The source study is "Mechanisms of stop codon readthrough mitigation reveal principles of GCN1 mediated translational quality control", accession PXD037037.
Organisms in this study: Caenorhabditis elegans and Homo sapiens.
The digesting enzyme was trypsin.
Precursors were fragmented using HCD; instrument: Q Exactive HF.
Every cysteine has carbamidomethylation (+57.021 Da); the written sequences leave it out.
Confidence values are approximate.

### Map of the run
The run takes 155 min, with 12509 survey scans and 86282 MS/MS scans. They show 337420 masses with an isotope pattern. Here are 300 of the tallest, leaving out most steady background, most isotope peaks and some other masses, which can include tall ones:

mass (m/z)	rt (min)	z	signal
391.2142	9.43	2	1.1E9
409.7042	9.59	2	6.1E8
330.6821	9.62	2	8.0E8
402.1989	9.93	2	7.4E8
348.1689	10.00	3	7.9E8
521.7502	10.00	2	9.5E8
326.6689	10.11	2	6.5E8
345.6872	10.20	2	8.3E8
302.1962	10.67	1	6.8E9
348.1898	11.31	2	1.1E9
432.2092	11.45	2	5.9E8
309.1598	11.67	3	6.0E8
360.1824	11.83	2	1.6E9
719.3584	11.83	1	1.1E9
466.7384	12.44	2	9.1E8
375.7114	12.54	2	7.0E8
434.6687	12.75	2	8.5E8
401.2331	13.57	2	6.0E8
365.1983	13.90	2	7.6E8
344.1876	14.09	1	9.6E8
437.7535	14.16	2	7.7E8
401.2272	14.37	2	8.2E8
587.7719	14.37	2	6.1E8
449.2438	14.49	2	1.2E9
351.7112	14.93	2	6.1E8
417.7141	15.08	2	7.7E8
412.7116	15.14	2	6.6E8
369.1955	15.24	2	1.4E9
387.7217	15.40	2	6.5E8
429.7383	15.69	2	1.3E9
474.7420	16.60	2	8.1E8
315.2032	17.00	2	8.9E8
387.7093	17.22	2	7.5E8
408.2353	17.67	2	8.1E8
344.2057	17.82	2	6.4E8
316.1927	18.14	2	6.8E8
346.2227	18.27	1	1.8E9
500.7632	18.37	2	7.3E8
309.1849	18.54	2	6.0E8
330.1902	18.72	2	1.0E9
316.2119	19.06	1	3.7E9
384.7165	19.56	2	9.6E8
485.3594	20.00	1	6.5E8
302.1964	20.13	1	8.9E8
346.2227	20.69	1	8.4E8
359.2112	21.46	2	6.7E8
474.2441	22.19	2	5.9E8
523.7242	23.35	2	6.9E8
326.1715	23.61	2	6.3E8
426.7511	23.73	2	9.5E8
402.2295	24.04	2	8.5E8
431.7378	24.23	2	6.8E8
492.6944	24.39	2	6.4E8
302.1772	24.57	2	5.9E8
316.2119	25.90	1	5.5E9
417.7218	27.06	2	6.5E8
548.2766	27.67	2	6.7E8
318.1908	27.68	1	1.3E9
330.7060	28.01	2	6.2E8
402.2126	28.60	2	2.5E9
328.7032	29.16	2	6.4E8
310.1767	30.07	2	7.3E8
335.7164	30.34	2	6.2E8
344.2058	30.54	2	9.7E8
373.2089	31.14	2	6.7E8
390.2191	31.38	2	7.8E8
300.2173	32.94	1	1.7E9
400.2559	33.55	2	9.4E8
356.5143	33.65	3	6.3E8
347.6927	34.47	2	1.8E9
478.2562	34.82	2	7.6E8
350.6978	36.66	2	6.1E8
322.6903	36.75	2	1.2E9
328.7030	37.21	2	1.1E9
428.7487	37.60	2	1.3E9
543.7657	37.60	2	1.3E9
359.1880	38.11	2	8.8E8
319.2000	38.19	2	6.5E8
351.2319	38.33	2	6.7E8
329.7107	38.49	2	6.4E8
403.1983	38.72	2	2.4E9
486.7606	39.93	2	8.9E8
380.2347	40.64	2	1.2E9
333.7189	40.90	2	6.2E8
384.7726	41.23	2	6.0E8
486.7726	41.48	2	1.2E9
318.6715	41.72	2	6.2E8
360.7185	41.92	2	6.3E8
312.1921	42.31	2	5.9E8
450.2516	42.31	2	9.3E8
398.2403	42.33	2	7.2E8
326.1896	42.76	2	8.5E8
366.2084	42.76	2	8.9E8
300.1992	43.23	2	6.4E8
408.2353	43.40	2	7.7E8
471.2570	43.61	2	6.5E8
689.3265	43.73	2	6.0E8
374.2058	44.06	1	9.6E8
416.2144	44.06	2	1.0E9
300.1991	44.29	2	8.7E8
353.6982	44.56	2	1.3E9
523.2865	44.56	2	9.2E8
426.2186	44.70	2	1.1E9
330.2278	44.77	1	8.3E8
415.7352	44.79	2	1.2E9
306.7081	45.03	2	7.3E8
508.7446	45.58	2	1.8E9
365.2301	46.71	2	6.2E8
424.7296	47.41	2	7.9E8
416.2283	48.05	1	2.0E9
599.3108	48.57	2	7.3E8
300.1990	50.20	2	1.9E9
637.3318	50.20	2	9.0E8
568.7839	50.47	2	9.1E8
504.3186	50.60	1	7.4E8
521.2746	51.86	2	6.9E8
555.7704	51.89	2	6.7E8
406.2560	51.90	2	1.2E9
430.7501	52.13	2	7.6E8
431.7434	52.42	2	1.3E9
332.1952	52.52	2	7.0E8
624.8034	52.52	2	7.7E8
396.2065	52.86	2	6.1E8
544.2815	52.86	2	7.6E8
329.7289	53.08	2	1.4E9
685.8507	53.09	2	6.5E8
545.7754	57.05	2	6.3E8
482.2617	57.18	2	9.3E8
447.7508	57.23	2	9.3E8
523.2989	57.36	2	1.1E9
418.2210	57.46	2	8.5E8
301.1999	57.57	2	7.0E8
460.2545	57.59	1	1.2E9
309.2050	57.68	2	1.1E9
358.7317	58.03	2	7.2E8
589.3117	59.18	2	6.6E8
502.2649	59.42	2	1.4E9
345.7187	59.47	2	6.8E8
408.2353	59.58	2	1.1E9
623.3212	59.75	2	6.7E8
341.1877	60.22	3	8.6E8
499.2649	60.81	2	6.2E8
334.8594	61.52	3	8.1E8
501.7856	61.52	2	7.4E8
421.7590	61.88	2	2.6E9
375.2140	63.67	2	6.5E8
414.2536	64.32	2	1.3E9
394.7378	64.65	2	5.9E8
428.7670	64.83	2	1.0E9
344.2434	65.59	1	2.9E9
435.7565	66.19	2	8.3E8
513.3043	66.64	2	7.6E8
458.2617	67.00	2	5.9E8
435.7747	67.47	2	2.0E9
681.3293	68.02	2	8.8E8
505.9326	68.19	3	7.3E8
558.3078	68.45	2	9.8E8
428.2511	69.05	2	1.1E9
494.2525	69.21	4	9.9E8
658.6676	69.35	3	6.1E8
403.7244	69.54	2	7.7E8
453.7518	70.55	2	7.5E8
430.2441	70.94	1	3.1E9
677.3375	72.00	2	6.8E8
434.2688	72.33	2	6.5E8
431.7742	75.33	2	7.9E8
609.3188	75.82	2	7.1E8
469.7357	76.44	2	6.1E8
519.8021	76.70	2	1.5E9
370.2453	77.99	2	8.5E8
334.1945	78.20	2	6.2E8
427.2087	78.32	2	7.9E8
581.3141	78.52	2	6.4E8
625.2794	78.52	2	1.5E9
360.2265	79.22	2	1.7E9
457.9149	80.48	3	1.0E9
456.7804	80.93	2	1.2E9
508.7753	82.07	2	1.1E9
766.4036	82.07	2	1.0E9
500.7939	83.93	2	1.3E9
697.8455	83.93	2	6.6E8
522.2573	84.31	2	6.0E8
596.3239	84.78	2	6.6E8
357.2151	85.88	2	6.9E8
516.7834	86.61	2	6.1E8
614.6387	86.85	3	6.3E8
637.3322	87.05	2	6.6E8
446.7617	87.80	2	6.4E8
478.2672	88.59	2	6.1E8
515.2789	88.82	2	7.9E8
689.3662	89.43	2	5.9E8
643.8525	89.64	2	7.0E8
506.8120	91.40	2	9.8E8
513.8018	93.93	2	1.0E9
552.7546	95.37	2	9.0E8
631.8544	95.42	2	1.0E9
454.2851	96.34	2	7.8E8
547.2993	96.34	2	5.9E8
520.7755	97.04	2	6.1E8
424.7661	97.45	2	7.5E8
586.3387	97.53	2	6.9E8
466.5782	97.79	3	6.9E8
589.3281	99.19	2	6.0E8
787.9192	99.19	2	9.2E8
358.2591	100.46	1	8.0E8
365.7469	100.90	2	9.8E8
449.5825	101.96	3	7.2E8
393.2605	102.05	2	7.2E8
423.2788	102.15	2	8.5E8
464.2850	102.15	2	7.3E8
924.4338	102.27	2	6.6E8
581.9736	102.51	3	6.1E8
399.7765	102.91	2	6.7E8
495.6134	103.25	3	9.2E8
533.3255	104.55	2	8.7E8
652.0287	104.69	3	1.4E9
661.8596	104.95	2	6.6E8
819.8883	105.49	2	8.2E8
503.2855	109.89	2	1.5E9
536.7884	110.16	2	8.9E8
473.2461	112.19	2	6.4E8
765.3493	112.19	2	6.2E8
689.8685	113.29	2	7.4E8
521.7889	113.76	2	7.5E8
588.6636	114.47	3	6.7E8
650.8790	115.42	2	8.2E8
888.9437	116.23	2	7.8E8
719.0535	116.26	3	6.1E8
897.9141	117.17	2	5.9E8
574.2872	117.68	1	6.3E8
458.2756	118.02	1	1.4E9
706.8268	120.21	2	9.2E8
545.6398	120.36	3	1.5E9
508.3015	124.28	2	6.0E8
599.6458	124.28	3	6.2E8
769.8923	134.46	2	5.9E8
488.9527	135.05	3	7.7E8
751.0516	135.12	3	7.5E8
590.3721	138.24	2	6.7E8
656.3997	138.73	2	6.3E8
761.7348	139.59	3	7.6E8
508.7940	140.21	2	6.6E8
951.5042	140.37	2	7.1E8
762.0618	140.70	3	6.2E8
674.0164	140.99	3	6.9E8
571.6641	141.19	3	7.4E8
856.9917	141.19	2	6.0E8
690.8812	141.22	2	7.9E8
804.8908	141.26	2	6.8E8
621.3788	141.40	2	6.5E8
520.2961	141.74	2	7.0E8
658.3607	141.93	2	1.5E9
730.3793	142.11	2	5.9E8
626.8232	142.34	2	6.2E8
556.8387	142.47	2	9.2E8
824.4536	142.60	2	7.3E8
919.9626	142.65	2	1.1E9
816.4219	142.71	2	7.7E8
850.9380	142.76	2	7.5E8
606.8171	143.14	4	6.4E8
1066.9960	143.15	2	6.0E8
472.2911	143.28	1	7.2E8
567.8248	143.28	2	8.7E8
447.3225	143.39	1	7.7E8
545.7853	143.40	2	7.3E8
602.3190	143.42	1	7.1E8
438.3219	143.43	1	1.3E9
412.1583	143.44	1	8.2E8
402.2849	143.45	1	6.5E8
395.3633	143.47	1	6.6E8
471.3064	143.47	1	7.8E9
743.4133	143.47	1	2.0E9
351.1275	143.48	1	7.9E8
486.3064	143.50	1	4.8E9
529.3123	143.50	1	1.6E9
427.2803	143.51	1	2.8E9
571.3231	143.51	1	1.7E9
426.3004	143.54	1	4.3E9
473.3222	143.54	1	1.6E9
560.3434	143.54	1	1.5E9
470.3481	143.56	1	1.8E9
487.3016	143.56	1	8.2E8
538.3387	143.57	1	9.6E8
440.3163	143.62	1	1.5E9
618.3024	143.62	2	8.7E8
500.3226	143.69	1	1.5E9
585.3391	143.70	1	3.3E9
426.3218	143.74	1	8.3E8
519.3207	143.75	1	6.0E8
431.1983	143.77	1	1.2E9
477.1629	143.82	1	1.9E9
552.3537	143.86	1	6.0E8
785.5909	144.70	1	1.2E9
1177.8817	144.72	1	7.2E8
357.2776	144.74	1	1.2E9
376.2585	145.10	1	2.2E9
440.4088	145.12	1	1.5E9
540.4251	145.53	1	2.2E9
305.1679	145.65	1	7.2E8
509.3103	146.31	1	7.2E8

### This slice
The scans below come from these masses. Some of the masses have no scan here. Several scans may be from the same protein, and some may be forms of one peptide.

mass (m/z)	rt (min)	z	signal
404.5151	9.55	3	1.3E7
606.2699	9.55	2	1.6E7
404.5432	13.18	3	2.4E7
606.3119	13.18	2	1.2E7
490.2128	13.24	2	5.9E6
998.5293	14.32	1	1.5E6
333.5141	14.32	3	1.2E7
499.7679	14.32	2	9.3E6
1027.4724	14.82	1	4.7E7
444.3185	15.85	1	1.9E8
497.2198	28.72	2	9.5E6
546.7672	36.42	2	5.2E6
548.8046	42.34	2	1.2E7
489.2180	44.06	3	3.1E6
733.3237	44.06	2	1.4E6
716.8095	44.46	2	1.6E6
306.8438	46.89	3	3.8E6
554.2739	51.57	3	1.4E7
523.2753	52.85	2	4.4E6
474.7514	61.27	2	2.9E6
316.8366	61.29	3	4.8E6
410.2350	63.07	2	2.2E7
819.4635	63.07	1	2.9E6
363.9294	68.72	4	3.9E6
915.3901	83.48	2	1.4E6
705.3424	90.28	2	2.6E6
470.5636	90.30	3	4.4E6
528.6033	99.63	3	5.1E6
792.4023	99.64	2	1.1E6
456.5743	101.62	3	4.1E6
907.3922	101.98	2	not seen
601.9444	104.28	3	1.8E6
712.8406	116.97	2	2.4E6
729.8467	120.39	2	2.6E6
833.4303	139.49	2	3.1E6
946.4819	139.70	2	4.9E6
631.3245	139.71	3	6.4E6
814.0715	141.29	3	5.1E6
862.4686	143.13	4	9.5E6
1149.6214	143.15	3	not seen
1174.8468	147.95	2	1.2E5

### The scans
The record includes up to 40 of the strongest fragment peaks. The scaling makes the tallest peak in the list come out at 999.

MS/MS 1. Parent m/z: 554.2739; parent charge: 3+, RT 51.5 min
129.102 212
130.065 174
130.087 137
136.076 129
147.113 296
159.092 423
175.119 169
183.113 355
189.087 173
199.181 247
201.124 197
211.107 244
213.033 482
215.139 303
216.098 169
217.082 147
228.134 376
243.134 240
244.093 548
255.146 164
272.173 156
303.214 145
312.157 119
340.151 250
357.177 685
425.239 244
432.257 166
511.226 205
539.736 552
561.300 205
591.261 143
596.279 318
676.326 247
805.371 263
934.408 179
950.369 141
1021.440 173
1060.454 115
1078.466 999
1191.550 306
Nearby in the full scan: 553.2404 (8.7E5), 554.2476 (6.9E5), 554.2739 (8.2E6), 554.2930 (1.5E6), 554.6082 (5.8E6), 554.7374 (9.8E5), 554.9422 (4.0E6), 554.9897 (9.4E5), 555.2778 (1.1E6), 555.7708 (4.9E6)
Sequences that fit: {"INELIGSEEDEERK": "99%"}
Peak assignments: 129.10: y1-H2O+, 130.09: y1-NH3+, 147.11: y1+, 189.09: int(SE-CO), 211.11: b2-NH3+, 215.14: int(EL-CO), 216.10: int(NE-CO), 217.08: int(SE), 228.13: b2+, 243.13: int(EL), 244.09: int(NE), 303.21: y2+, 340.15: b3-NH3+, 357.18: b3+, 432.26: y3+, 511.23: y8++, 539.74: y9++, 561.30: y4+, 596.28: y10++, 676.33: y5+, 805.37: y6+, 934.41: y7+, 1021.44: y8+, 1060.45: y9-H2O+, 1078.47: y9+, 1191.55: y10+

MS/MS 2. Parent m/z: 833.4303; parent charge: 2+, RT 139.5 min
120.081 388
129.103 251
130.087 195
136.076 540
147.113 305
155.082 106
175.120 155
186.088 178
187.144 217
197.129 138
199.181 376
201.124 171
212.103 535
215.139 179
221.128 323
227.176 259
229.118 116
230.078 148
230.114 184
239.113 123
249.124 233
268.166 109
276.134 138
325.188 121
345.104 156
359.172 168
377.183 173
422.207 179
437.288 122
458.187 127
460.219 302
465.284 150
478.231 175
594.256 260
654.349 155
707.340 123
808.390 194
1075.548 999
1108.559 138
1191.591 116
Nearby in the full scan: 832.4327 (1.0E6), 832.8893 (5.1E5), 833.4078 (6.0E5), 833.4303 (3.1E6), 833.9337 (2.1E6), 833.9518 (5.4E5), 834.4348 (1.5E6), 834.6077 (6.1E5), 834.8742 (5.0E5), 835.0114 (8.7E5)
Sequences that fit: {"TFQTLPGITIGDMGSK": "99%"}
Peak assignments: 120.08: immonium F, 129.10: y1-H2O+, 130.09: y1-NH3+, 147.11: y1+, 155.08: int(PG), 187.14: int(TL-CO), 197.13: int(TL-H2O), 212.10: int(QT-H2O), 215.14: int(TL), 221.13: a2+, 230.11: int(QT), 249.12: b2+, 268.17: int(LPG), 276.13: int(FQ), 359.17: b3-H2O+, 377.18: b3+, 422.21: y4+, 460.22: b4-H2O+, 478.23: b4+, 594.26: y6+, 707.34: y7+, 808.39: y8+, 1075.55: y11+

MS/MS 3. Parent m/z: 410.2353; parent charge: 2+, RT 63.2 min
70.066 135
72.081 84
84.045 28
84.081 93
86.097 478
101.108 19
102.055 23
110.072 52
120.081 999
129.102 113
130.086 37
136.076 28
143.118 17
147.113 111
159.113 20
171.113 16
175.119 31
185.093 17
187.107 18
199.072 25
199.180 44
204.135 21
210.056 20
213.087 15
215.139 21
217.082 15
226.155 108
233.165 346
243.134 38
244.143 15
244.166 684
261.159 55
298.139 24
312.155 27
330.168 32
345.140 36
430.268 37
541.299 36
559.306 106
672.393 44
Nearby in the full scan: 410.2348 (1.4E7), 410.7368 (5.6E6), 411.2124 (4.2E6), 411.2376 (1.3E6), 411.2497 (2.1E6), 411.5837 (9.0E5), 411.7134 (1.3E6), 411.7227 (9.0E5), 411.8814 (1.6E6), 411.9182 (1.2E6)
Sequences that fit: {"FLESVPK": "99%"}
Peak assignments: 70.07: immonium P, 72.08: immonium V, 84.05: immonium E-H2O, 84.08: immonium K-NH3, 86.10: immonium L/I, 101.11: immonium K, 102.06: immonium E, 120.08: immonium F, 129.10: y1-H2O+, 130.09: y1-NH3+, 147.11: y1+, 159.11: int(SV-CO), 187.11: int(SV), 199.07: int(ES-H2O), 215.14: int(LE-CO), 217.08: int(ES), 226.16: y2-H2O+, 233.17: a2+, 243.13: int(LE), 244.17: y2+, 261.16: b2+, 312.16: int(LES-H2O), 330.17: int(LES), 430.27: y4+, 541.30: y5-H2O+, 559.31: y5+, 672.39: y6+

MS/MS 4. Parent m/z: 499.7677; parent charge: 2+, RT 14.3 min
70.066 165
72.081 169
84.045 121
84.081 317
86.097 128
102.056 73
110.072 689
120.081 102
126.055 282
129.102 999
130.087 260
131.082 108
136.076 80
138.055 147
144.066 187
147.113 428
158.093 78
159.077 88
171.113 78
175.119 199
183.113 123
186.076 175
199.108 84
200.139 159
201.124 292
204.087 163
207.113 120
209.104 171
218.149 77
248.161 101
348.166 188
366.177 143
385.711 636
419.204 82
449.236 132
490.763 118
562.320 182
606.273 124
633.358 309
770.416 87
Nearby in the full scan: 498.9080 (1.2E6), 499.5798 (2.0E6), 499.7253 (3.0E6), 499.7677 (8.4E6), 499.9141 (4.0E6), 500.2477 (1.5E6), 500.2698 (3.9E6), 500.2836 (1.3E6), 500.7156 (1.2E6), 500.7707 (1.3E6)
Sequences that fit: {"EVHALSSGAK": "99%"}
Peak assignments: 72.08: immonium V, 84.05: immonium E-H2O, 84.08: immonium K-NH3, 86.10: immonium L/I, 102.06: a1+, 110.07: immonium H, 129.10: y1-H2O+, 130.09: y1-NH3+, 147.11: y1+, 200.14: y2-H2O+, 201.12: a2+, 209.10: int(HA), 218.15: y2+, 348.17: b3-H2O+, 366.18: b3+, 385.71: y8++, 419.20: b4-H2O+, 449.24: y5+, 490.76: precursor-H2O++, 562.32: y6+, 633.36: y7+, 770.42: y8+

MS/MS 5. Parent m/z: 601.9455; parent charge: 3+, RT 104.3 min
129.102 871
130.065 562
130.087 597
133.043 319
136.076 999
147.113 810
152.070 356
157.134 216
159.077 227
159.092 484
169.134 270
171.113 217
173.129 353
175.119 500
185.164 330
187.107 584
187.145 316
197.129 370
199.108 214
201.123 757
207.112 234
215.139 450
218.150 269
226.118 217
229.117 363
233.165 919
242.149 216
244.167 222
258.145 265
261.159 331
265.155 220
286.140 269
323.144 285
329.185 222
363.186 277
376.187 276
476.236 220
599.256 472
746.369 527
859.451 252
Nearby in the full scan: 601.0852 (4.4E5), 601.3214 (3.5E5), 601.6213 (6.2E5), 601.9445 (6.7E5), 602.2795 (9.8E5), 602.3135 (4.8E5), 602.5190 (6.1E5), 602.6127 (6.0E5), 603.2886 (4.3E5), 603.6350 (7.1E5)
Sequences that fit: {"NAHFEWCLGNVEEAK": "99%"}
Peak assignments: 129.10: y1-H2O+, 130.09: y1-NH3+, 133.04: immonium C(cam), 147.11: y1+, 159.09: immonium W, 201.12: y2-NH3+, 218.15: y2+, 323.14: b3+, 329.19: y3-H2O+, 476.24: y4+, 599.26: b5+, 746.37: y7+, 859.45: y8+

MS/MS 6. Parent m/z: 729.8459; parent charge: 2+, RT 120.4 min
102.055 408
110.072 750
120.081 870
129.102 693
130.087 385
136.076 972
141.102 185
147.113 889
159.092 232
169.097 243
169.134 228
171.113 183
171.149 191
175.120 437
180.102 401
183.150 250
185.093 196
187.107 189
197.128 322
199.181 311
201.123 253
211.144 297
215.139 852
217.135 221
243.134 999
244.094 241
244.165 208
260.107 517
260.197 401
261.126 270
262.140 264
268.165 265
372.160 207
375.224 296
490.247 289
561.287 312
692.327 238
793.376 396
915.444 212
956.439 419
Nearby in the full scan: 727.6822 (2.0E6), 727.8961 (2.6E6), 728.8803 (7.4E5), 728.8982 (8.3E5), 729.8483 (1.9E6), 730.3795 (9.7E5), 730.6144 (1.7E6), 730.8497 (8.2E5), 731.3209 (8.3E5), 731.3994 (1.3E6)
Sequences that fit: {"IELM(ox)YTMADLDK": "99%"}
Peak assignments: 102.06: immonium E, 129.10: y1-H2O+, 130.09: y1-NH3+, 136.08: immonium Y, 147.11: y1+, 215.14: a2+, 243.13: b2+, 261.13: int(LM(ox)), 262.14: y2+, 375.22: y3+, 490.25: y4+, 561.29: y5+, 692.33: y6+, 793.38: y7+, 956.44: y8+

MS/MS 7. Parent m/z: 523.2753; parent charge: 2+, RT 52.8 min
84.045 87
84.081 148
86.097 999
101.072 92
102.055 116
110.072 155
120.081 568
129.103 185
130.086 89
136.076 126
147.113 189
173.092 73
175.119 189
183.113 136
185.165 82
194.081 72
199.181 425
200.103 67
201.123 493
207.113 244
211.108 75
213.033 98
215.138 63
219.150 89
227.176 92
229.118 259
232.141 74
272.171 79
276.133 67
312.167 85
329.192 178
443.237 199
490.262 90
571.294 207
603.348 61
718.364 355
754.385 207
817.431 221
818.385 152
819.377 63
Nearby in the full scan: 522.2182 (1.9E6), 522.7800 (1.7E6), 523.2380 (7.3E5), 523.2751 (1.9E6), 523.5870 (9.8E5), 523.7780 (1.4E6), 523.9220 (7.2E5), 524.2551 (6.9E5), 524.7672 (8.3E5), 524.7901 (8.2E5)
Sequences that fit: {"EVVFQNPGR": "99%"}
Peak assignments: 84.05: immonium E-H2O, 101.07: immonium Q, 102.06: a1+, 120.08: immonium F, 175.12: y1+, 201.12: a2+, 211.11: b2-H2O+, 229.12: b2+, 232.14: y2+, 276.13: int(FQ), 312.17: y3-NH3+, 329.19: y3+, 443.24: y4+, 571.29: y5+, 718.36: y6+, 817.43: y7+

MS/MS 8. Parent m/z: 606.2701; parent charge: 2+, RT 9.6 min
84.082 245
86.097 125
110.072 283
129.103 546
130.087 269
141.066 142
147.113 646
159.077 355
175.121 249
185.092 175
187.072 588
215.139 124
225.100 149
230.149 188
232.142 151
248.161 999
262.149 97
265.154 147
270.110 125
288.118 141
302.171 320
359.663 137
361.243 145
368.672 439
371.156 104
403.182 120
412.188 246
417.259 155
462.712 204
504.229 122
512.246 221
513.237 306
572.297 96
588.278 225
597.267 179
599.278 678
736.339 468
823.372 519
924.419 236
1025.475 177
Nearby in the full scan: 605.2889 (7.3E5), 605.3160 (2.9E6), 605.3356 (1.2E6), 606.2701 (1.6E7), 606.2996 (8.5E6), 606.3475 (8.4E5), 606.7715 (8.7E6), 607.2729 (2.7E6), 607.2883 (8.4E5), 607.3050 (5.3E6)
Sequences that fit: {"GETTSHSSYSR": "99%"}
Peak assignments: 110.07: immonium H, 159.08: a2+, 175.12: y1+, 187.07: b2+, 225.10: int(SH), 262.15: y2+, 270.11: b3-H2O+, 288.12: b3+, 359.66: y6-H2O++, 368.67: y6++, 371.16: b4-H2O+, 403.18: y7-H2O++, 412.19: y7++, 462.71: y8++, 504.23: y9-H2O++, 512.25: y4+, 513.24: y9++, 597.27: precursor-H2O++, 599.28: y5+, 736.34: y6+, 823.37: y7+, 924.42: y8+, 1025.48: y9+

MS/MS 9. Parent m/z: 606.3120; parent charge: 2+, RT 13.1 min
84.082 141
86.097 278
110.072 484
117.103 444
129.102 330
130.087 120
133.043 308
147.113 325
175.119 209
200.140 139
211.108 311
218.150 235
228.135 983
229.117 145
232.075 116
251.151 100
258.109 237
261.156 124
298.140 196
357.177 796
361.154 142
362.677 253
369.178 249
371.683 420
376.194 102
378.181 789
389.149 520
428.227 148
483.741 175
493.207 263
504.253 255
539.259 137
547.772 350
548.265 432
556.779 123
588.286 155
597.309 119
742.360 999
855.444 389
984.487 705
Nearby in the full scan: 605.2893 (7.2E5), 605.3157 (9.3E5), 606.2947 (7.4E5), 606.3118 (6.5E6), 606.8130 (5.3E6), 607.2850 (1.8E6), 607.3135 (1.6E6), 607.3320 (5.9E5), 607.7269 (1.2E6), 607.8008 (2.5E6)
Sequences that fit: {"VQEIHTQNSR": "99%"}
Peak assignments: 86.10: immonium L/I, 110.07: immonium H, 175.12: y1+, 200.14: a2+, 211.11: b2-NH3+, 228.14: b2+, 251.15: int(IH), 258.11: int(QE), 357.18: b3+, 362.68: y6-H2O++, 371.68: y6++, 376.19: y3+, 428.23: y7++, 483.74: y8-H2O++, 504.25: y4+, 547.77: y9-H2O++, 548.27: y9-NH3++, 556.78: y9++, 597.31: precursor-H2O++, 742.36: y6+, 855.44: y7+, 984.49: y8+

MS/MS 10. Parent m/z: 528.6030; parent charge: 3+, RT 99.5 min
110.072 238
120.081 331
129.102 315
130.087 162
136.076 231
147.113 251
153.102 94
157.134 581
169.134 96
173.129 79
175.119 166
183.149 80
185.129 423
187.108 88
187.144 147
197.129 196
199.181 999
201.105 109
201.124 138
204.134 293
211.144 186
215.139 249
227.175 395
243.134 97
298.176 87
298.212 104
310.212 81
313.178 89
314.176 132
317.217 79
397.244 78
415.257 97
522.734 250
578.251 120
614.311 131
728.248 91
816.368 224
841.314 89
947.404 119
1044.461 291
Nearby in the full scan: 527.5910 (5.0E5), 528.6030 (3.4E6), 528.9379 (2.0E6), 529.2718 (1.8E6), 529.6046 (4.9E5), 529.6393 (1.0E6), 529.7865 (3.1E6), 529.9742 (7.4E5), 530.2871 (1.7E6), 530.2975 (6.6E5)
Sequences that fit: {"LLAIEPMSDCHIGK": "99%"}
Peak assignments: 110.07: immonium H, 129.10: y1-H2O+, 130.09: y1-NH3+, 147.11: y1+, 157.13: int(LA-CO), 185.13: int(LA), 187.11: y2-NH3+, 199.18: a2+, 204.13: y2+, 215.14: int(IE-CO), 227.18: b2+, 243.13: int(IE), 298.21: b3+, 317.22: y3+, 522.73: y9++, 578.25: y10-H2O++, 614.31: y5+, 728.25: int(PMSDCH), 816.37: y7+, 947.40: y8+, 1044.46: y9+

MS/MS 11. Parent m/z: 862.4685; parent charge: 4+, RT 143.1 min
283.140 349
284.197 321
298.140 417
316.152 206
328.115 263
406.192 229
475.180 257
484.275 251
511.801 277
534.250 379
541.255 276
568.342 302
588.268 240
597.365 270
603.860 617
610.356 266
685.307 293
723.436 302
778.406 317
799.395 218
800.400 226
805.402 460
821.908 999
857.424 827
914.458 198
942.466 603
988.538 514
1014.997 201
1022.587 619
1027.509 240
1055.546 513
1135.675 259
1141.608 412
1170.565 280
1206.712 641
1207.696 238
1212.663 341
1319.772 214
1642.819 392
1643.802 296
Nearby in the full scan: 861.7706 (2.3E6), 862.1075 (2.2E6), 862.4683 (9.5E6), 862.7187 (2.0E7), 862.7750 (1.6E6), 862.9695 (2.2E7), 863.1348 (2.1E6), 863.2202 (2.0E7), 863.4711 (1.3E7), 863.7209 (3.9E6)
Sequences that fit: {"LAVAELKPEAIALVDSIAPDDFILHSALGASDGK": "90%"}
Peak assignments: 284.20: b3+, 298.14: int(PEA), 316.15: int(DSI), 328.12: int(PDD), 406.19: y4+, 475.18: int(PDDF), 484.28: b5+, 511.80: b10++, 534.25: y6+, 568.34: b11++, 588.27: int(PDDFI), 597.37: b6+, 603.86: b12++, 805.40: y9+, 821.91: y16++, 857.42: y17++, 942.47: y10+, 988.54: y29+++, 1015.00: y20++, 1022.59: b10+, 1055.55: y11+, 1135.68: b11+, 1206.71: b12+, 1642.82: y16+

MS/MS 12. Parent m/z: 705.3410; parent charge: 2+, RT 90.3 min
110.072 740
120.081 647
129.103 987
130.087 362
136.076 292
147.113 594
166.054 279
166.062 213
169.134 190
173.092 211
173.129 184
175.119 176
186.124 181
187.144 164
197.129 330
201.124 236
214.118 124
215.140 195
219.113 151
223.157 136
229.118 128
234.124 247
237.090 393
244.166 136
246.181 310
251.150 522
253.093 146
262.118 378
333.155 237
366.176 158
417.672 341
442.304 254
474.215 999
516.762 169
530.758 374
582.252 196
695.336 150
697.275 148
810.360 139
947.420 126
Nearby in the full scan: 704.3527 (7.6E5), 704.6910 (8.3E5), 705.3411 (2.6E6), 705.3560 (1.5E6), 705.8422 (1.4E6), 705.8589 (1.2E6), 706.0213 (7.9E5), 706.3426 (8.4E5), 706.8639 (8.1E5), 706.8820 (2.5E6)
Sequences that fit: {"IHDSEIHDLLAM(ox)": "99%"}
Peak assignments: 110.07: immonium H, 166.05: y1+, 173.09: y2-CH4SO+, 223.16: a2+, 237.09: y2+, 251.15: b2+, 366.18: b3+, 474.22: b8++, 530.76: b9++, 582.25: b5+, 695.34: b6+, 947.42: b8+

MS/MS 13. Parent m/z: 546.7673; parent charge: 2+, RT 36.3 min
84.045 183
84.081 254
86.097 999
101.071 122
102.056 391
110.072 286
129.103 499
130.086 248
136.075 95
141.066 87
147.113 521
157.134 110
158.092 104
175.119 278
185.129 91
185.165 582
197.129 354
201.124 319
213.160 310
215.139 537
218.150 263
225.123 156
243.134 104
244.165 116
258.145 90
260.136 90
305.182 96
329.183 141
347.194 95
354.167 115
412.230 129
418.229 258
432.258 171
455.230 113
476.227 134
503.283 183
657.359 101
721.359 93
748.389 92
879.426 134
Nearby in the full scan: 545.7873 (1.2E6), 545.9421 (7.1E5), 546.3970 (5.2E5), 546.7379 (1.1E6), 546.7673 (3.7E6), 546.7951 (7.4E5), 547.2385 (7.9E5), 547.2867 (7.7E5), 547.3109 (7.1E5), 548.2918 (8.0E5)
Sequences that fit: {"ELEAM(ox)GVEAK": "99%"}
Peak assignments: 84.05: immonium E-H2O, 84.08: immonium K-NH3, 86.10: immonium L/I, 102.06: a1+, 129.10: y1-H2O+, 130.09: y1-NH3+, 147.11: y1+, 201.12: y2-NH3+, 215.14: a2+, 218.15: y2+, 225.12: b2-H2O+, 243.13: b2+, 329.18: y3-H2O+, 347.19: y3+, 354.17: b3-H2O+, 503.28: y5+, 657.36: y7-CH4SO+, 721.36: y7+

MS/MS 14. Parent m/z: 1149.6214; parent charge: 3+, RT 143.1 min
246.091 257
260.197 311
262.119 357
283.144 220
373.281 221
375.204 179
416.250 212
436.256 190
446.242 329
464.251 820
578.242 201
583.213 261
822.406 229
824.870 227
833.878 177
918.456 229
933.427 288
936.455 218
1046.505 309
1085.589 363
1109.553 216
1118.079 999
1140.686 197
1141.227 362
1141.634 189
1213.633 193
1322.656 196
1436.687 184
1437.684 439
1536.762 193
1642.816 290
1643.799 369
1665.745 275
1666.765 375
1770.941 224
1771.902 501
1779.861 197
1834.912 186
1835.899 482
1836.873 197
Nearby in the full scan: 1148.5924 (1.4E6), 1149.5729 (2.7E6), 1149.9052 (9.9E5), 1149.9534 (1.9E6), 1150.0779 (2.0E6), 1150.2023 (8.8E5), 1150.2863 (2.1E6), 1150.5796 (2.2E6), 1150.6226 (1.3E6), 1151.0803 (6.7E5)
Sequences that fit: {"LAVAELKPEAIALVDSIAPDDFILHSALGASDGK": "45%"}
Peak assignments: 1642.82: y16+

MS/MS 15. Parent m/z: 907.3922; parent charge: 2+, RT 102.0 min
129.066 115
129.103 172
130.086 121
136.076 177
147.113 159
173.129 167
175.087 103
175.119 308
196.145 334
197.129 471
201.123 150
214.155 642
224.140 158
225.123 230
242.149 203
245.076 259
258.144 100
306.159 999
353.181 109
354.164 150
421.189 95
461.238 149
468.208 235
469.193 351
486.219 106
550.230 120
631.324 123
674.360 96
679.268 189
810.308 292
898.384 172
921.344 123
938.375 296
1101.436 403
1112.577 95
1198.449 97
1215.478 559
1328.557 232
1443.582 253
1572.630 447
Sequences that fit: {"QIEDLNYQMEEDMR": "99%"}
Peak assignments: 136.08: immonium Y, 175.12: y1+, 214.16: a2+, 224.14: b2-H2O+, 225.12: b2-NH3+, 242.15: b2+, 245.08: int(ED), 306.16: y2+, 353.18: b3-H2O+, 354.16: b3-NH3+, 421.19: y3+, 468.21: b4-H2O+, 469.19: b4-NH3+, 486.22: b4+, 550.23: y4+, 679.27: y5+, 810.31: y6+, 898.38: precursor-H2O++, 921.34: y7-NH3+, 938.38: y7+, 1101.44: y8+, 1198.45: y9-NH3+, 1215.48: y9+, 1328.56: y10+, 1443.58: y11+, 1572.63: y12+

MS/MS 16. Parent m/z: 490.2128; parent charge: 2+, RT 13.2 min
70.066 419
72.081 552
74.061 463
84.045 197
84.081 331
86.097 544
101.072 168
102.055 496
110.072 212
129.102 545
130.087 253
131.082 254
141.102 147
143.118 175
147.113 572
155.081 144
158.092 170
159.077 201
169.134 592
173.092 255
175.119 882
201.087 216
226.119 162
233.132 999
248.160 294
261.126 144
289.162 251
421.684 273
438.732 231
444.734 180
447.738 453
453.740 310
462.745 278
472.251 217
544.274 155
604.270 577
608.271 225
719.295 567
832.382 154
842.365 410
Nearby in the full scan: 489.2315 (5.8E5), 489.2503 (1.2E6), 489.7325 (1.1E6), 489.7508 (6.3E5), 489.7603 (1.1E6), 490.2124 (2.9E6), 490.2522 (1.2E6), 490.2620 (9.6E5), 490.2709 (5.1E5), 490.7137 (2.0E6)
Sequences that fit: {"M(ox)LDGEENR": "99%"}
Peak assignments: 84.05: immonium E-H2O, 86.10: immonium L/I, 102.06: immonium E, 158.09: y1-NH3+, 175.12: y1+, 233.13: a2+, 261.13: b2+, 289.16: y2+, 604.27: y5+, 719.30: y6+, 832.38: y7+

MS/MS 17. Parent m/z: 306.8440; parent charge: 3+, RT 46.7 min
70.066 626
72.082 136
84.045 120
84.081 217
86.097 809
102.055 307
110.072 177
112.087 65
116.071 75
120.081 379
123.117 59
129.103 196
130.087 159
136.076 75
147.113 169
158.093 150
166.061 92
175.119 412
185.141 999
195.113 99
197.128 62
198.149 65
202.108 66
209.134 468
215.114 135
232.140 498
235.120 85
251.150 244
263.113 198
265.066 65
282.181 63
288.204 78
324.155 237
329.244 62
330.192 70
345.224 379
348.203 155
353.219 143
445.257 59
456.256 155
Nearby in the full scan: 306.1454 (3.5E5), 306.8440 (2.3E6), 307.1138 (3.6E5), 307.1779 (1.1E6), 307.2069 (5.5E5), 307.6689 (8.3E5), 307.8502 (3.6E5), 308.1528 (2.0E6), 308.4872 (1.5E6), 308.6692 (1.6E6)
Sequences that fit: {"LHPPELGR": "99%"}
Peak assignments: 70.07: immonium P, 84.05: immonium E-H2O, 86.10: immonium L/I, 102.06: immonium E, 110.07: immonium H, 112.09: immonium R-NH3, 158.09: y1-NH3+, 175.12: y1+, 195.11: int(PP), 215.11: y2-NH3+, 232.14: y2+, 235.12: int(HP), 251.15: b2+, 324.16: int(PPE), 330.19: b3-H2O+, 345.22: y3+, 348.20: b3+, 445.26: b4+, 456.26: y4-H2O+

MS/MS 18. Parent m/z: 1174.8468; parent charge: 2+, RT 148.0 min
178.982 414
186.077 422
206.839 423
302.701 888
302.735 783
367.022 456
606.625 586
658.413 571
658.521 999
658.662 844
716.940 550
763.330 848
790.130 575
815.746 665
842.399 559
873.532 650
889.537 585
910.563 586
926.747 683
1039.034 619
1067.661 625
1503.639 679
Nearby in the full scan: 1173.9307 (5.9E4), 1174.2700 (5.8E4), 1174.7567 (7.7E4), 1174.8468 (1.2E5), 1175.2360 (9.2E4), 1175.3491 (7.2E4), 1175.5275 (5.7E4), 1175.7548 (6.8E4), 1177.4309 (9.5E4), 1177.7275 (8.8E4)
Sequences that fit: not identified

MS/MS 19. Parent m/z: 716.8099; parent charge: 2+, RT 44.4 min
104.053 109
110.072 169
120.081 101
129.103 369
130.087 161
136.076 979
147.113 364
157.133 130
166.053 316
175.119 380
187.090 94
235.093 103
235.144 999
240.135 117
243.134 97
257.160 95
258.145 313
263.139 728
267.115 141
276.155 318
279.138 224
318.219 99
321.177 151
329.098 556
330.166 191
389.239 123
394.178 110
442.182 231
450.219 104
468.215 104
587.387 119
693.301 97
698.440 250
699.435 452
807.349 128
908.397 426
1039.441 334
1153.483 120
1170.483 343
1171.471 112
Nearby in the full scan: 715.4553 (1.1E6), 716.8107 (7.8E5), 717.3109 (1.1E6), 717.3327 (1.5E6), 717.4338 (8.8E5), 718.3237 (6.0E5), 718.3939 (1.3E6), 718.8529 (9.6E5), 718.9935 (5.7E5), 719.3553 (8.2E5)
Sequences that fit: {"VYMMTNNEESSK": "99%"}
Peak assignments: 104.05: immonium M, 129.10: y1-H2O+, 130.09: y1-NH3+, 136.08: immonium Y, 147.11: y1+, 235.14: a2+, 263.14: b2+, 321.18: y3+, 394.18: b3+, 450.22: y4+, 693.30: y6+, 807.35: y7+, 908.40: y8+, 1039.44: y9+, 1170.48: y10+

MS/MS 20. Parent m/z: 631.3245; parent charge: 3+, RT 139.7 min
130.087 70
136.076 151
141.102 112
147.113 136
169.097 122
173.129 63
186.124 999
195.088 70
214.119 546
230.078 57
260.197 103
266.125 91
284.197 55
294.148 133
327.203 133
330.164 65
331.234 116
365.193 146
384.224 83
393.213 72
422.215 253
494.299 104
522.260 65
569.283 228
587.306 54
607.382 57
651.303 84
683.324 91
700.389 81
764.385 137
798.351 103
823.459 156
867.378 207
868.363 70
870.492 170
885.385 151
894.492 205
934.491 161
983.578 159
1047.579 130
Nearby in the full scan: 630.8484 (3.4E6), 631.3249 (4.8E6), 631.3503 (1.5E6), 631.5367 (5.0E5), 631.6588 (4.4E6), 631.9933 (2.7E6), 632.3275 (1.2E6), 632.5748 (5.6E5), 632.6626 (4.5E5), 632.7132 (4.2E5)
Sequences that fit: {"HGAVGFNDSLASELYALK": "99%"}
Peak assignments: 130.09: y1-NH3+, 136.08: immonium Y, 147.11: y1+, 195.09: b2+, 230.08: int(ND), 260.20: y2+, 266.13: b3+, 330.16: int(SEL), 331.23: y3+, 365.19: b4+, 422.22: b5+, 494.30: y4+, 569.28: b6+, 607.38: y5+, 683.32: b7+, 764.39: y14++, 798.35: b8+, 823.46: y7+, 867.38: b9-H2O+, 868.36: b9-NH3+, 885.39: b9+, 894.49: y8+
Further peaks fit a co-eluting peptide: NVLGIIEEVM(ox)K (2+), giving 214.12: b2+, 294.15: y2+, 327.20: b3+, 384.22: b4+, 393.21: y3+, 522.26: y4+, 651.30: y5+, 934.49: y8+, 1047.58: y9+

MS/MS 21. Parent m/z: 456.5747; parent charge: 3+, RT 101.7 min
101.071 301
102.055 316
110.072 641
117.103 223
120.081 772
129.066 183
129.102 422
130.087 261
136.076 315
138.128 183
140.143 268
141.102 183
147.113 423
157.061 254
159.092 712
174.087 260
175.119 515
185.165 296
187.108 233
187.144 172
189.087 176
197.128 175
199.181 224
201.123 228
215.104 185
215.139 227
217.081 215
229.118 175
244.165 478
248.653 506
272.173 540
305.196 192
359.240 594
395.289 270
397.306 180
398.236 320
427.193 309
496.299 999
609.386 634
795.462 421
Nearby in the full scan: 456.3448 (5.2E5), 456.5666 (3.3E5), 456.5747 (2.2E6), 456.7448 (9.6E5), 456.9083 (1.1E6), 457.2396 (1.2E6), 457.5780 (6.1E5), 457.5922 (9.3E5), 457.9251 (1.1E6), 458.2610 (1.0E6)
Sequences that fit: {"NSEELWLHAIR": "99%"}
Peak assignments: 102.06: immonium E, 110.07: immonium H, 159.09: immonium W, 174.09: a2+, 175.12: y1+, 189.09: int(SE-CO), 217.08: int(SE), 248.65: y4++, 305.20: y5++, 359.24: y3+, 398.24: y6++, 496.30: y4+, 609.39: y5+, 795.46: y6+

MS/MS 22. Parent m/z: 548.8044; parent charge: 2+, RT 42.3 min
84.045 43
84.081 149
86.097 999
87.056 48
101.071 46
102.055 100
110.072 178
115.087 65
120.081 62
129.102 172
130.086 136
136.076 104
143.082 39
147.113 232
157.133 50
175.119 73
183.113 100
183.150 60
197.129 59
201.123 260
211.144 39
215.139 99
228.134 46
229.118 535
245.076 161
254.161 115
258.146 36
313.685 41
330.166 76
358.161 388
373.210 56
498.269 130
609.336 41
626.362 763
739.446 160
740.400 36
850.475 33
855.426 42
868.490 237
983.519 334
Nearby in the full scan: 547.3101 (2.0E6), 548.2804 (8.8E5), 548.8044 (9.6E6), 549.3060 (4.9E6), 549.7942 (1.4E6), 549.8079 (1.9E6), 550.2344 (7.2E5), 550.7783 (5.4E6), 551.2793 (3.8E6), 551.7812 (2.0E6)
Sequences that fit: {"IDEIPRPEK": "99%"}
Peak assignments: 84.05: immonium E-H2O, 84.08: immonium K-NH3, 86.10: immonium L/I, 102.06: immonium E, 129.10: y1-H2O+, 130.09: y1-NH3+, 147.11: y1+, 183.15: int(IP-CO), 201.12: a2+, 211.14: int(IP), 229.12: b2+, 245.08: int(DE), 254.16: int(PR), 258.15: y2-H2O+, 313.69: y5++, 330.17: a3+, 358.16: b3+, 373.21: y3+, 609.34: y5-NH3+, 626.36: y5+, 739.45: y6+, 850.48: y7-H2O+, 868.49: y7+, 983.52: y8+

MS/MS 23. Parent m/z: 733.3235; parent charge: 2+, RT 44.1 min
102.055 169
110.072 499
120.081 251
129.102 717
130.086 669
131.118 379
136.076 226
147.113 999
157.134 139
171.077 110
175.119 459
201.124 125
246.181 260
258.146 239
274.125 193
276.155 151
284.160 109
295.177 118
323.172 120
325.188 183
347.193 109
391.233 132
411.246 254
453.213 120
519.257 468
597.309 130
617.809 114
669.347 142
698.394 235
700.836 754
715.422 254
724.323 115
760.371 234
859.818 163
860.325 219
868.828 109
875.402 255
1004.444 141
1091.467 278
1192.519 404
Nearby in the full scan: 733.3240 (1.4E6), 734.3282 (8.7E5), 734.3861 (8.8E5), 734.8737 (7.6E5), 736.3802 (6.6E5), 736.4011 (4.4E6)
Sequences that fit: {"LCTSEDYADVHR": "99%"}
Peak assignments: 102.06: immonium E, 110.07: immonium H, 136.08: immonium Y, 175.12: y1+, 274.13: b2+, 411.25: y3+, 597.31: y5+, 724.32: precursor-H2O++, 760.37: y6+, 875.40: y7+, 1004.44: y8+, 1091.47: y9+, 1192.52: y10+

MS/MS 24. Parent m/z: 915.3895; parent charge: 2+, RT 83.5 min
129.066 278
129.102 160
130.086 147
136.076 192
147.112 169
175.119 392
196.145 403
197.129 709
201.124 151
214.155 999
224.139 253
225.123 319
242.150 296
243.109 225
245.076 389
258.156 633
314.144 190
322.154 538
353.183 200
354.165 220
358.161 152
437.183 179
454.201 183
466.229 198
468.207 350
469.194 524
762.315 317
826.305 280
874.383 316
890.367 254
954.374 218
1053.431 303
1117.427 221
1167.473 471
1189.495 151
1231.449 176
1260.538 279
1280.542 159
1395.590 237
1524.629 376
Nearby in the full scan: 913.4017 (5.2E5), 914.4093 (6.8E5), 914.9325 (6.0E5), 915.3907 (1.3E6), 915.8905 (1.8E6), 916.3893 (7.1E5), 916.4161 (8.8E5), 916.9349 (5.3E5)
Relative to scan 15, this peptide measures about 15.99 Da heavier. The peaks in common include that scan's b2+ and y1+. Moved by the same mass: that scan's y2+ to 322.15, y3+ to 437.18, y6+ to 826.31, y7+ to 954.37, y8+ to 1117.43.
Sequences that fit: {"QIEDLNYQMEEDM(ox)R": "99%"}
Peak assignments: 136.08: immonium Y, 175.12: y1+, 214.16: a2+, 224.14: b2-H2O+, 225.12: b2-NH3+, 242.15: b2+, 245.08: int(ED), 258.16: y2-CH4SO+, 322.15: y2+, 353.18: b3-H2O+, 354.17: b3-NH3+, 358.16: int(IED), 437.18: y3+, 468.21: b4-H2O+, 469.19: b4-NH3+, 826.31: y6+, 890.37: y7-CH4SO+, 954.37: y7+, 1053.43: y8-CH4SO+, 1117.43: y8+, 1167.47: y9-CH4SO+, 1395.59: y11-CH4SO+, 1524.63: y12-CH4SO+

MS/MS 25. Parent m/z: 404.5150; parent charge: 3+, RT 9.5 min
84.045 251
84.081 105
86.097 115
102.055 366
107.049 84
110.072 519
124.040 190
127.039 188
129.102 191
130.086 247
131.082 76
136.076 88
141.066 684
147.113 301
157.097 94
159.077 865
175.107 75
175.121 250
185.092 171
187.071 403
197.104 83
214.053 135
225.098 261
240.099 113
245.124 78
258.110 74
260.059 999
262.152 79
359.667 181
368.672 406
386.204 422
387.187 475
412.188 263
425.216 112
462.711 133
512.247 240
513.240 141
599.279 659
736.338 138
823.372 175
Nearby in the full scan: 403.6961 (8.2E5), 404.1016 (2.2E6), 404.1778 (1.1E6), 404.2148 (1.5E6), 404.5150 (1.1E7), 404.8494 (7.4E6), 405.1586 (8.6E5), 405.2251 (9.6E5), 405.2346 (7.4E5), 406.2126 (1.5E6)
The same neutral mass as scan 8, at another charge and at about the same time. Recurring here: that scan's y4+, y5+, y6+, y6++, y7+, y7++, y8++ and y9++.
Sequences that fit: {"GETTSHSSYSR": "99%"}
Peak assignments: 84.05: immonium E-H2O, 102.06: immonium E, 110.07: immonium H, 136.08: immonium Y, 159.08: a2+, 175.12: y1+, 187.07: b2+, 197.10: int(SH-CO), 225.10: int(SH), 245.12: y2-NH3+, 262.15: y2+, 359.67: y6-H2O++, 368.67: y6++, 412.19: y7++, 425.22: y3+, 462.71: y8++, 512.25: y4+, 513.24: y9++, 599.28: y5+, 736.34: y6+, 823.37: y7+

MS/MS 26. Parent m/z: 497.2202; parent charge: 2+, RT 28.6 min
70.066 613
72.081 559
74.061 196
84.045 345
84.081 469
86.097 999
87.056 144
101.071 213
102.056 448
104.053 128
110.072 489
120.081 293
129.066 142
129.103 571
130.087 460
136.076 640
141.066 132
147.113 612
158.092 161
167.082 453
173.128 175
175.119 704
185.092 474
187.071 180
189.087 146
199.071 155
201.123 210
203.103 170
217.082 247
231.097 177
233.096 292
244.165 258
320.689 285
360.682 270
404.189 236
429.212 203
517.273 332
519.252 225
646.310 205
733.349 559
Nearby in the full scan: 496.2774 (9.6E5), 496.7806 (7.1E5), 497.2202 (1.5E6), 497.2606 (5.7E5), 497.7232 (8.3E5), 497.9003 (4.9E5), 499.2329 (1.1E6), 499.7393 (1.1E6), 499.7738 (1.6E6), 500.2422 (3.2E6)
Sequences that fit: {"EMSELNDR": "98%"}
Peak assignments: 84.05: immonium E-H2O, 86.10: immonium L/I, 87.06: immonium N, 102.06: a1+, 104.05: immonium M, 158.09: y1-NH3+, 175.12: y1+, 233.10: a2+, 404.19: y3+, 517.27: y4+, 646.31: y5+, 733.35: y6+

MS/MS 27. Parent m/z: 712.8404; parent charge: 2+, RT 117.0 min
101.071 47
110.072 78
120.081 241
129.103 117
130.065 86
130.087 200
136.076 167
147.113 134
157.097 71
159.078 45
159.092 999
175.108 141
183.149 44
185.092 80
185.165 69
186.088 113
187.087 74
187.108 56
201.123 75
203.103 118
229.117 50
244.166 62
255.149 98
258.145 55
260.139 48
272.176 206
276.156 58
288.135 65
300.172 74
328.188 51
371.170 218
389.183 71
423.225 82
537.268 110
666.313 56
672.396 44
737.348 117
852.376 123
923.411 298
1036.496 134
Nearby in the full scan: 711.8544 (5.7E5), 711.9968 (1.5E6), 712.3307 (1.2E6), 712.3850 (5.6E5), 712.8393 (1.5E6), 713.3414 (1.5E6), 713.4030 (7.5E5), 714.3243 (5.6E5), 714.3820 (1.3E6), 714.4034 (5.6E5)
Sequences that fit: {"TTWLADAENFEK": "99%"}
Peak assignments: 120.08: immonium F, 129.10: y1-H2O+, 130.09: y1-NH3+, 147.11: y1+, 159.09: immonium W, 175.11: a2+, 185.09: b2-H2O+, 203.10: b2+, 258.15: y2-H2O+, 260.14: int(TW-CO), 272.18: int(WL-CO), 276.16: y2+, 288.14: int(TW), 300.17: int(WL), 371.17: b3-H2O+, 389.18: b3+, 423.23: y3+, 537.27: y4+, 666.31: y5+, 737.35: y6+, 852.38: y7+, 923.41: y8+, 1036.50: y9+

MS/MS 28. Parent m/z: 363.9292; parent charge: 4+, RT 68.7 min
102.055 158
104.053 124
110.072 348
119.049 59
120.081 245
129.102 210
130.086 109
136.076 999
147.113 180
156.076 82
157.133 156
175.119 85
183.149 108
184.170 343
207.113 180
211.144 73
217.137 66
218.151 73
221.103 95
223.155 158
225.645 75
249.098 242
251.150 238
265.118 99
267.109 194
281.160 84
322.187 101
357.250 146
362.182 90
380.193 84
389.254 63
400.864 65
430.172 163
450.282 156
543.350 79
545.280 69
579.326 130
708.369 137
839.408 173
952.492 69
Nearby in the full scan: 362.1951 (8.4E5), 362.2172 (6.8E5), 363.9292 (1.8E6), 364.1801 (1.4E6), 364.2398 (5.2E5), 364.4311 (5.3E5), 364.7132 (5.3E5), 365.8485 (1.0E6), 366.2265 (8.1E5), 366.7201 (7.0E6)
Sequences that fit: {"AYEHIMEEFRK": "99%"}
Peak assignments: 102.06: immonium E, 104.05: immonium M, 110.07: immonium H, 120.08: immonium F, 129.10: y1-H2O+, 130.09: y1-NH3+, 136.08: immonium Y, 147.11: y1+, 207.11: a2+, 223.16: int(HI-CO), 225.65: y3++, 249.10: int(EH-H2O), 251.15: int(HI), 267.11: int(EH), 281.16: y4-H2O++, 362.18: int(EHI-H2O), 380.19: int(EHI), 430.17: int(YEH), 450.28: y3+, 545.28: y8++, 579.33: y4+, 708.37: y5+, 839.41: y6+, 952.49: y7+

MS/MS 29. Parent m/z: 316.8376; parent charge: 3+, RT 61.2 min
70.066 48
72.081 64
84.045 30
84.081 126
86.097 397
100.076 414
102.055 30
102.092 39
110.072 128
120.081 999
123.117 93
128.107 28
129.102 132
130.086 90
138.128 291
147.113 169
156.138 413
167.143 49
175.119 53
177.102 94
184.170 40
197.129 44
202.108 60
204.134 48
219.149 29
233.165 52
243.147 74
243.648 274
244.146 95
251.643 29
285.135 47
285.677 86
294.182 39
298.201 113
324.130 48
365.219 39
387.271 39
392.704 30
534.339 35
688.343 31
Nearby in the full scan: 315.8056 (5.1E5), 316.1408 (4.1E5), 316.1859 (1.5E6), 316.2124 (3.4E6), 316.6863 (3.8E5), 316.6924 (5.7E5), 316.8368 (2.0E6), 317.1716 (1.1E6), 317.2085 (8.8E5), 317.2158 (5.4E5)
Sequences that fit: {"FLDAHFAK": "98%"}
Peak assignments: 84.08: immonium K-NH3, 86.10: immonium L/I, 110.07: immonium H, 120.08: immonium F, 129.10: y1-H2O+, 130.09: y1-NH3+, 147.11: y1+, 233.17: a2+, 243.15: b2-H2O+, 251.64: y4++, 285.14: int(HF), 324.13: int(DAH), 365.22: y3+, 392.70: y7-NH3++, 688.34: y6+

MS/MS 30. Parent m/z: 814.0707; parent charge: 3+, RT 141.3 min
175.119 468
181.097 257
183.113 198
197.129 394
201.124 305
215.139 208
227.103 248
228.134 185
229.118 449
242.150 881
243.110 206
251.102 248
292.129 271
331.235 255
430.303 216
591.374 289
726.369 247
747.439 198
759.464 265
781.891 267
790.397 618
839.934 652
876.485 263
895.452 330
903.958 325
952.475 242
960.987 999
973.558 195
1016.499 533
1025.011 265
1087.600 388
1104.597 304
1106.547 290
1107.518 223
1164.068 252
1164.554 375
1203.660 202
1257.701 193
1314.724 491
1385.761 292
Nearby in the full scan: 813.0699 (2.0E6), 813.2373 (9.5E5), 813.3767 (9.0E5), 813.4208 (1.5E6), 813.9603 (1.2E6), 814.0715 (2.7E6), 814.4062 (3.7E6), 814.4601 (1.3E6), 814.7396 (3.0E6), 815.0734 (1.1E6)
Sequences that fit: {"IDYQNQVQTLLEECDFIRR": "99%"}
Peak assignments: 175.12: y1+, 197.13: int(TL-H2O), 201.12: a2+, 215.14: int(TL), 228.13: int(QV), 229.12: b2+, 243.11: int(QN), 292.13: int(YQ), 591.37: y4+, 726.37: y11++, 781.89: y12-NH3++, 790.40: y12++, 839.93: y13++, 895.45: y14-NH3++, 903.96: y14++, 952.48: y15-NH3++, 960.99: y15++, 1016.50: y16-NH3++, 1025.01: y16++, 1106.55: y17++, 1164.07: y18++
Further peaks fit a co-eluting peptide: AAVAGGLNDVESLVALK (2+), giving 242.15: b3+, 331.24: y3+, 430.30: y4+, 759.46: y7+, 973.56: y9+, 1087.60: y10+, 1257.70: y12+, 1314.72: y13+, 1385.76: y14+

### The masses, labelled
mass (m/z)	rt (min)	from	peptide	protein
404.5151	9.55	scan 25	GETTSHSSYSR	ifa-4
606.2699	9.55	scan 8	GETTSHSSYSR	ifa-4
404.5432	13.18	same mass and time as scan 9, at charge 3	VQEIHTQNSR	ifa-4
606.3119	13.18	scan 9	VQEIHTQNSR	ifa-4
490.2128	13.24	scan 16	M(ox)LDGEENR	ifa-4
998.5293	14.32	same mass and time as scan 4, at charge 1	EVHALSSGAK	acox-3
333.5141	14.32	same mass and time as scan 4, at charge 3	EVHALSSGAK	acox-3
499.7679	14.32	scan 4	EVHALSSGAK	acox-3
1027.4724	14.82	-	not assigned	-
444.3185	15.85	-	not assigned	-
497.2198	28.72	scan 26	EMSELNDR	ifa-4
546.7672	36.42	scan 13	ELEAM(ox)GVEAK	dhs-3
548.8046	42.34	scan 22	IDEIPRPEK	ule-2
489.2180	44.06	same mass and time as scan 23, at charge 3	LCTSEDYADVHR	tomm-70
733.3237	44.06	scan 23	LCTSEDYADVHR	tomm-70
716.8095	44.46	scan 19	VYMMTNNEESSK	tomm-70
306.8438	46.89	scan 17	LHPPELGR	prp-6
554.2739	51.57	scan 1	INELIGSEEDEERK	tomm-70
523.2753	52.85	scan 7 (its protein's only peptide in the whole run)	EVVFQNPGR	Uncharacterized protein (Q20505) (rests on one peptide)
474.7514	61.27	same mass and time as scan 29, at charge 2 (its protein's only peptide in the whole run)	FLDAHFAK	aralkylamine N-acetyltransferase (O17526) (rests on one peptide)
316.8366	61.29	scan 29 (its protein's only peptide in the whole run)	FLDAHFAK	aralkylamine N-acetyltransferase (O17526) (rests on one peptide)
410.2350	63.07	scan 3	FLESVPK	tomm-70
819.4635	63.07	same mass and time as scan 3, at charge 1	FLESVPK	tomm-70
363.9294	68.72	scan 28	AYEHIMEEFRK	acox-3
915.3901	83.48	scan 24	QIEDLNYQMEEDM(ox)R	ifa-4
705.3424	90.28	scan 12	IHDSEIHDLLAM(ox)	ifa-4
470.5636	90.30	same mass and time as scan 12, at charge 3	IHDSEIHDLLAM(ox)	ifa-4
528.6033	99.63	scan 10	LLAIEPMSDCHIGK	tomm-70
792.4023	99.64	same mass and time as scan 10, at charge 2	LLAIEPMSDCHIGK	tomm-70
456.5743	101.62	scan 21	NSEELWLHAIR	prp-6
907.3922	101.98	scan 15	QIEDLNYQMEEDMR	ifa-4
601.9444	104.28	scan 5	NAHFEWCLGNVEEAK	prp-6
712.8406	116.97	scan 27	TTWLADAENFEK	prp-6
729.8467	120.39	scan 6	IELM(ox)YTMADLDK	tomm-70
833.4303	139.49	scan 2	TFQTLPGITIGDMGSK	acox-3
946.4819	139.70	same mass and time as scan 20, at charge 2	HGAVGFNDSLASELYALK	dhs-3
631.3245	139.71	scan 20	HGAVGFNDSLASELYALK	dhs-3
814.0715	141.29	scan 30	IDYQNQVQTLLEECDFIRR	ifa-4
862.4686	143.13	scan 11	LAVAELKPEAIALVDSIAPDDFILHSALGASDGK	acox-3
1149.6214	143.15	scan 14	LAVAELKPEAIALVDSIAPDDFILHSALGASDGK (only a guess)	acox-3, if the peptide is right
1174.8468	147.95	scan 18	not assigned	-

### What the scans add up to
- Scans 1, 3, 6, 10, 19 and 23: 6 peptides of Mitochondrial import receptor subunit tomm-70 (tomm-70, Q02335). These scans cover residues 163-176, 281-294, 306-324, 406-417 and 441-452 of its 569 residues.
- Scans 2, 4, 11 and 28: 4 peptides of Acyl-coenzyme A oxidase acox-3 (acox-3, Q20992). These scans cover residues 214-229, 381-390 and 598-642 of its 667 residues. Scan 14 may belong here too.
- Scans 5, 17, 21 and 27: 4 peptides of Pre-mRNA-processing factor 6 (prp-6, Q9GRZ2). These scans cover residues 367-385, 567-578 and 708-722 of its 968 residues.
- Scans 8, 9, 12, 15, 16, 24, 25, 26 and 30: 7 peptides of Intermediate filament protein ifa-4 (ifa-4, P90900). These scans cover residues 73-80, 230-260, 307-316, 355-368, 415-422 and 452-462 of its 575 residues.
- Scans 13 and 20: 2 peptides of Protein dhs-3 (dhs-3, A5JYX5). These scans cover residues 84-93 and 195-212 of its 309 residues.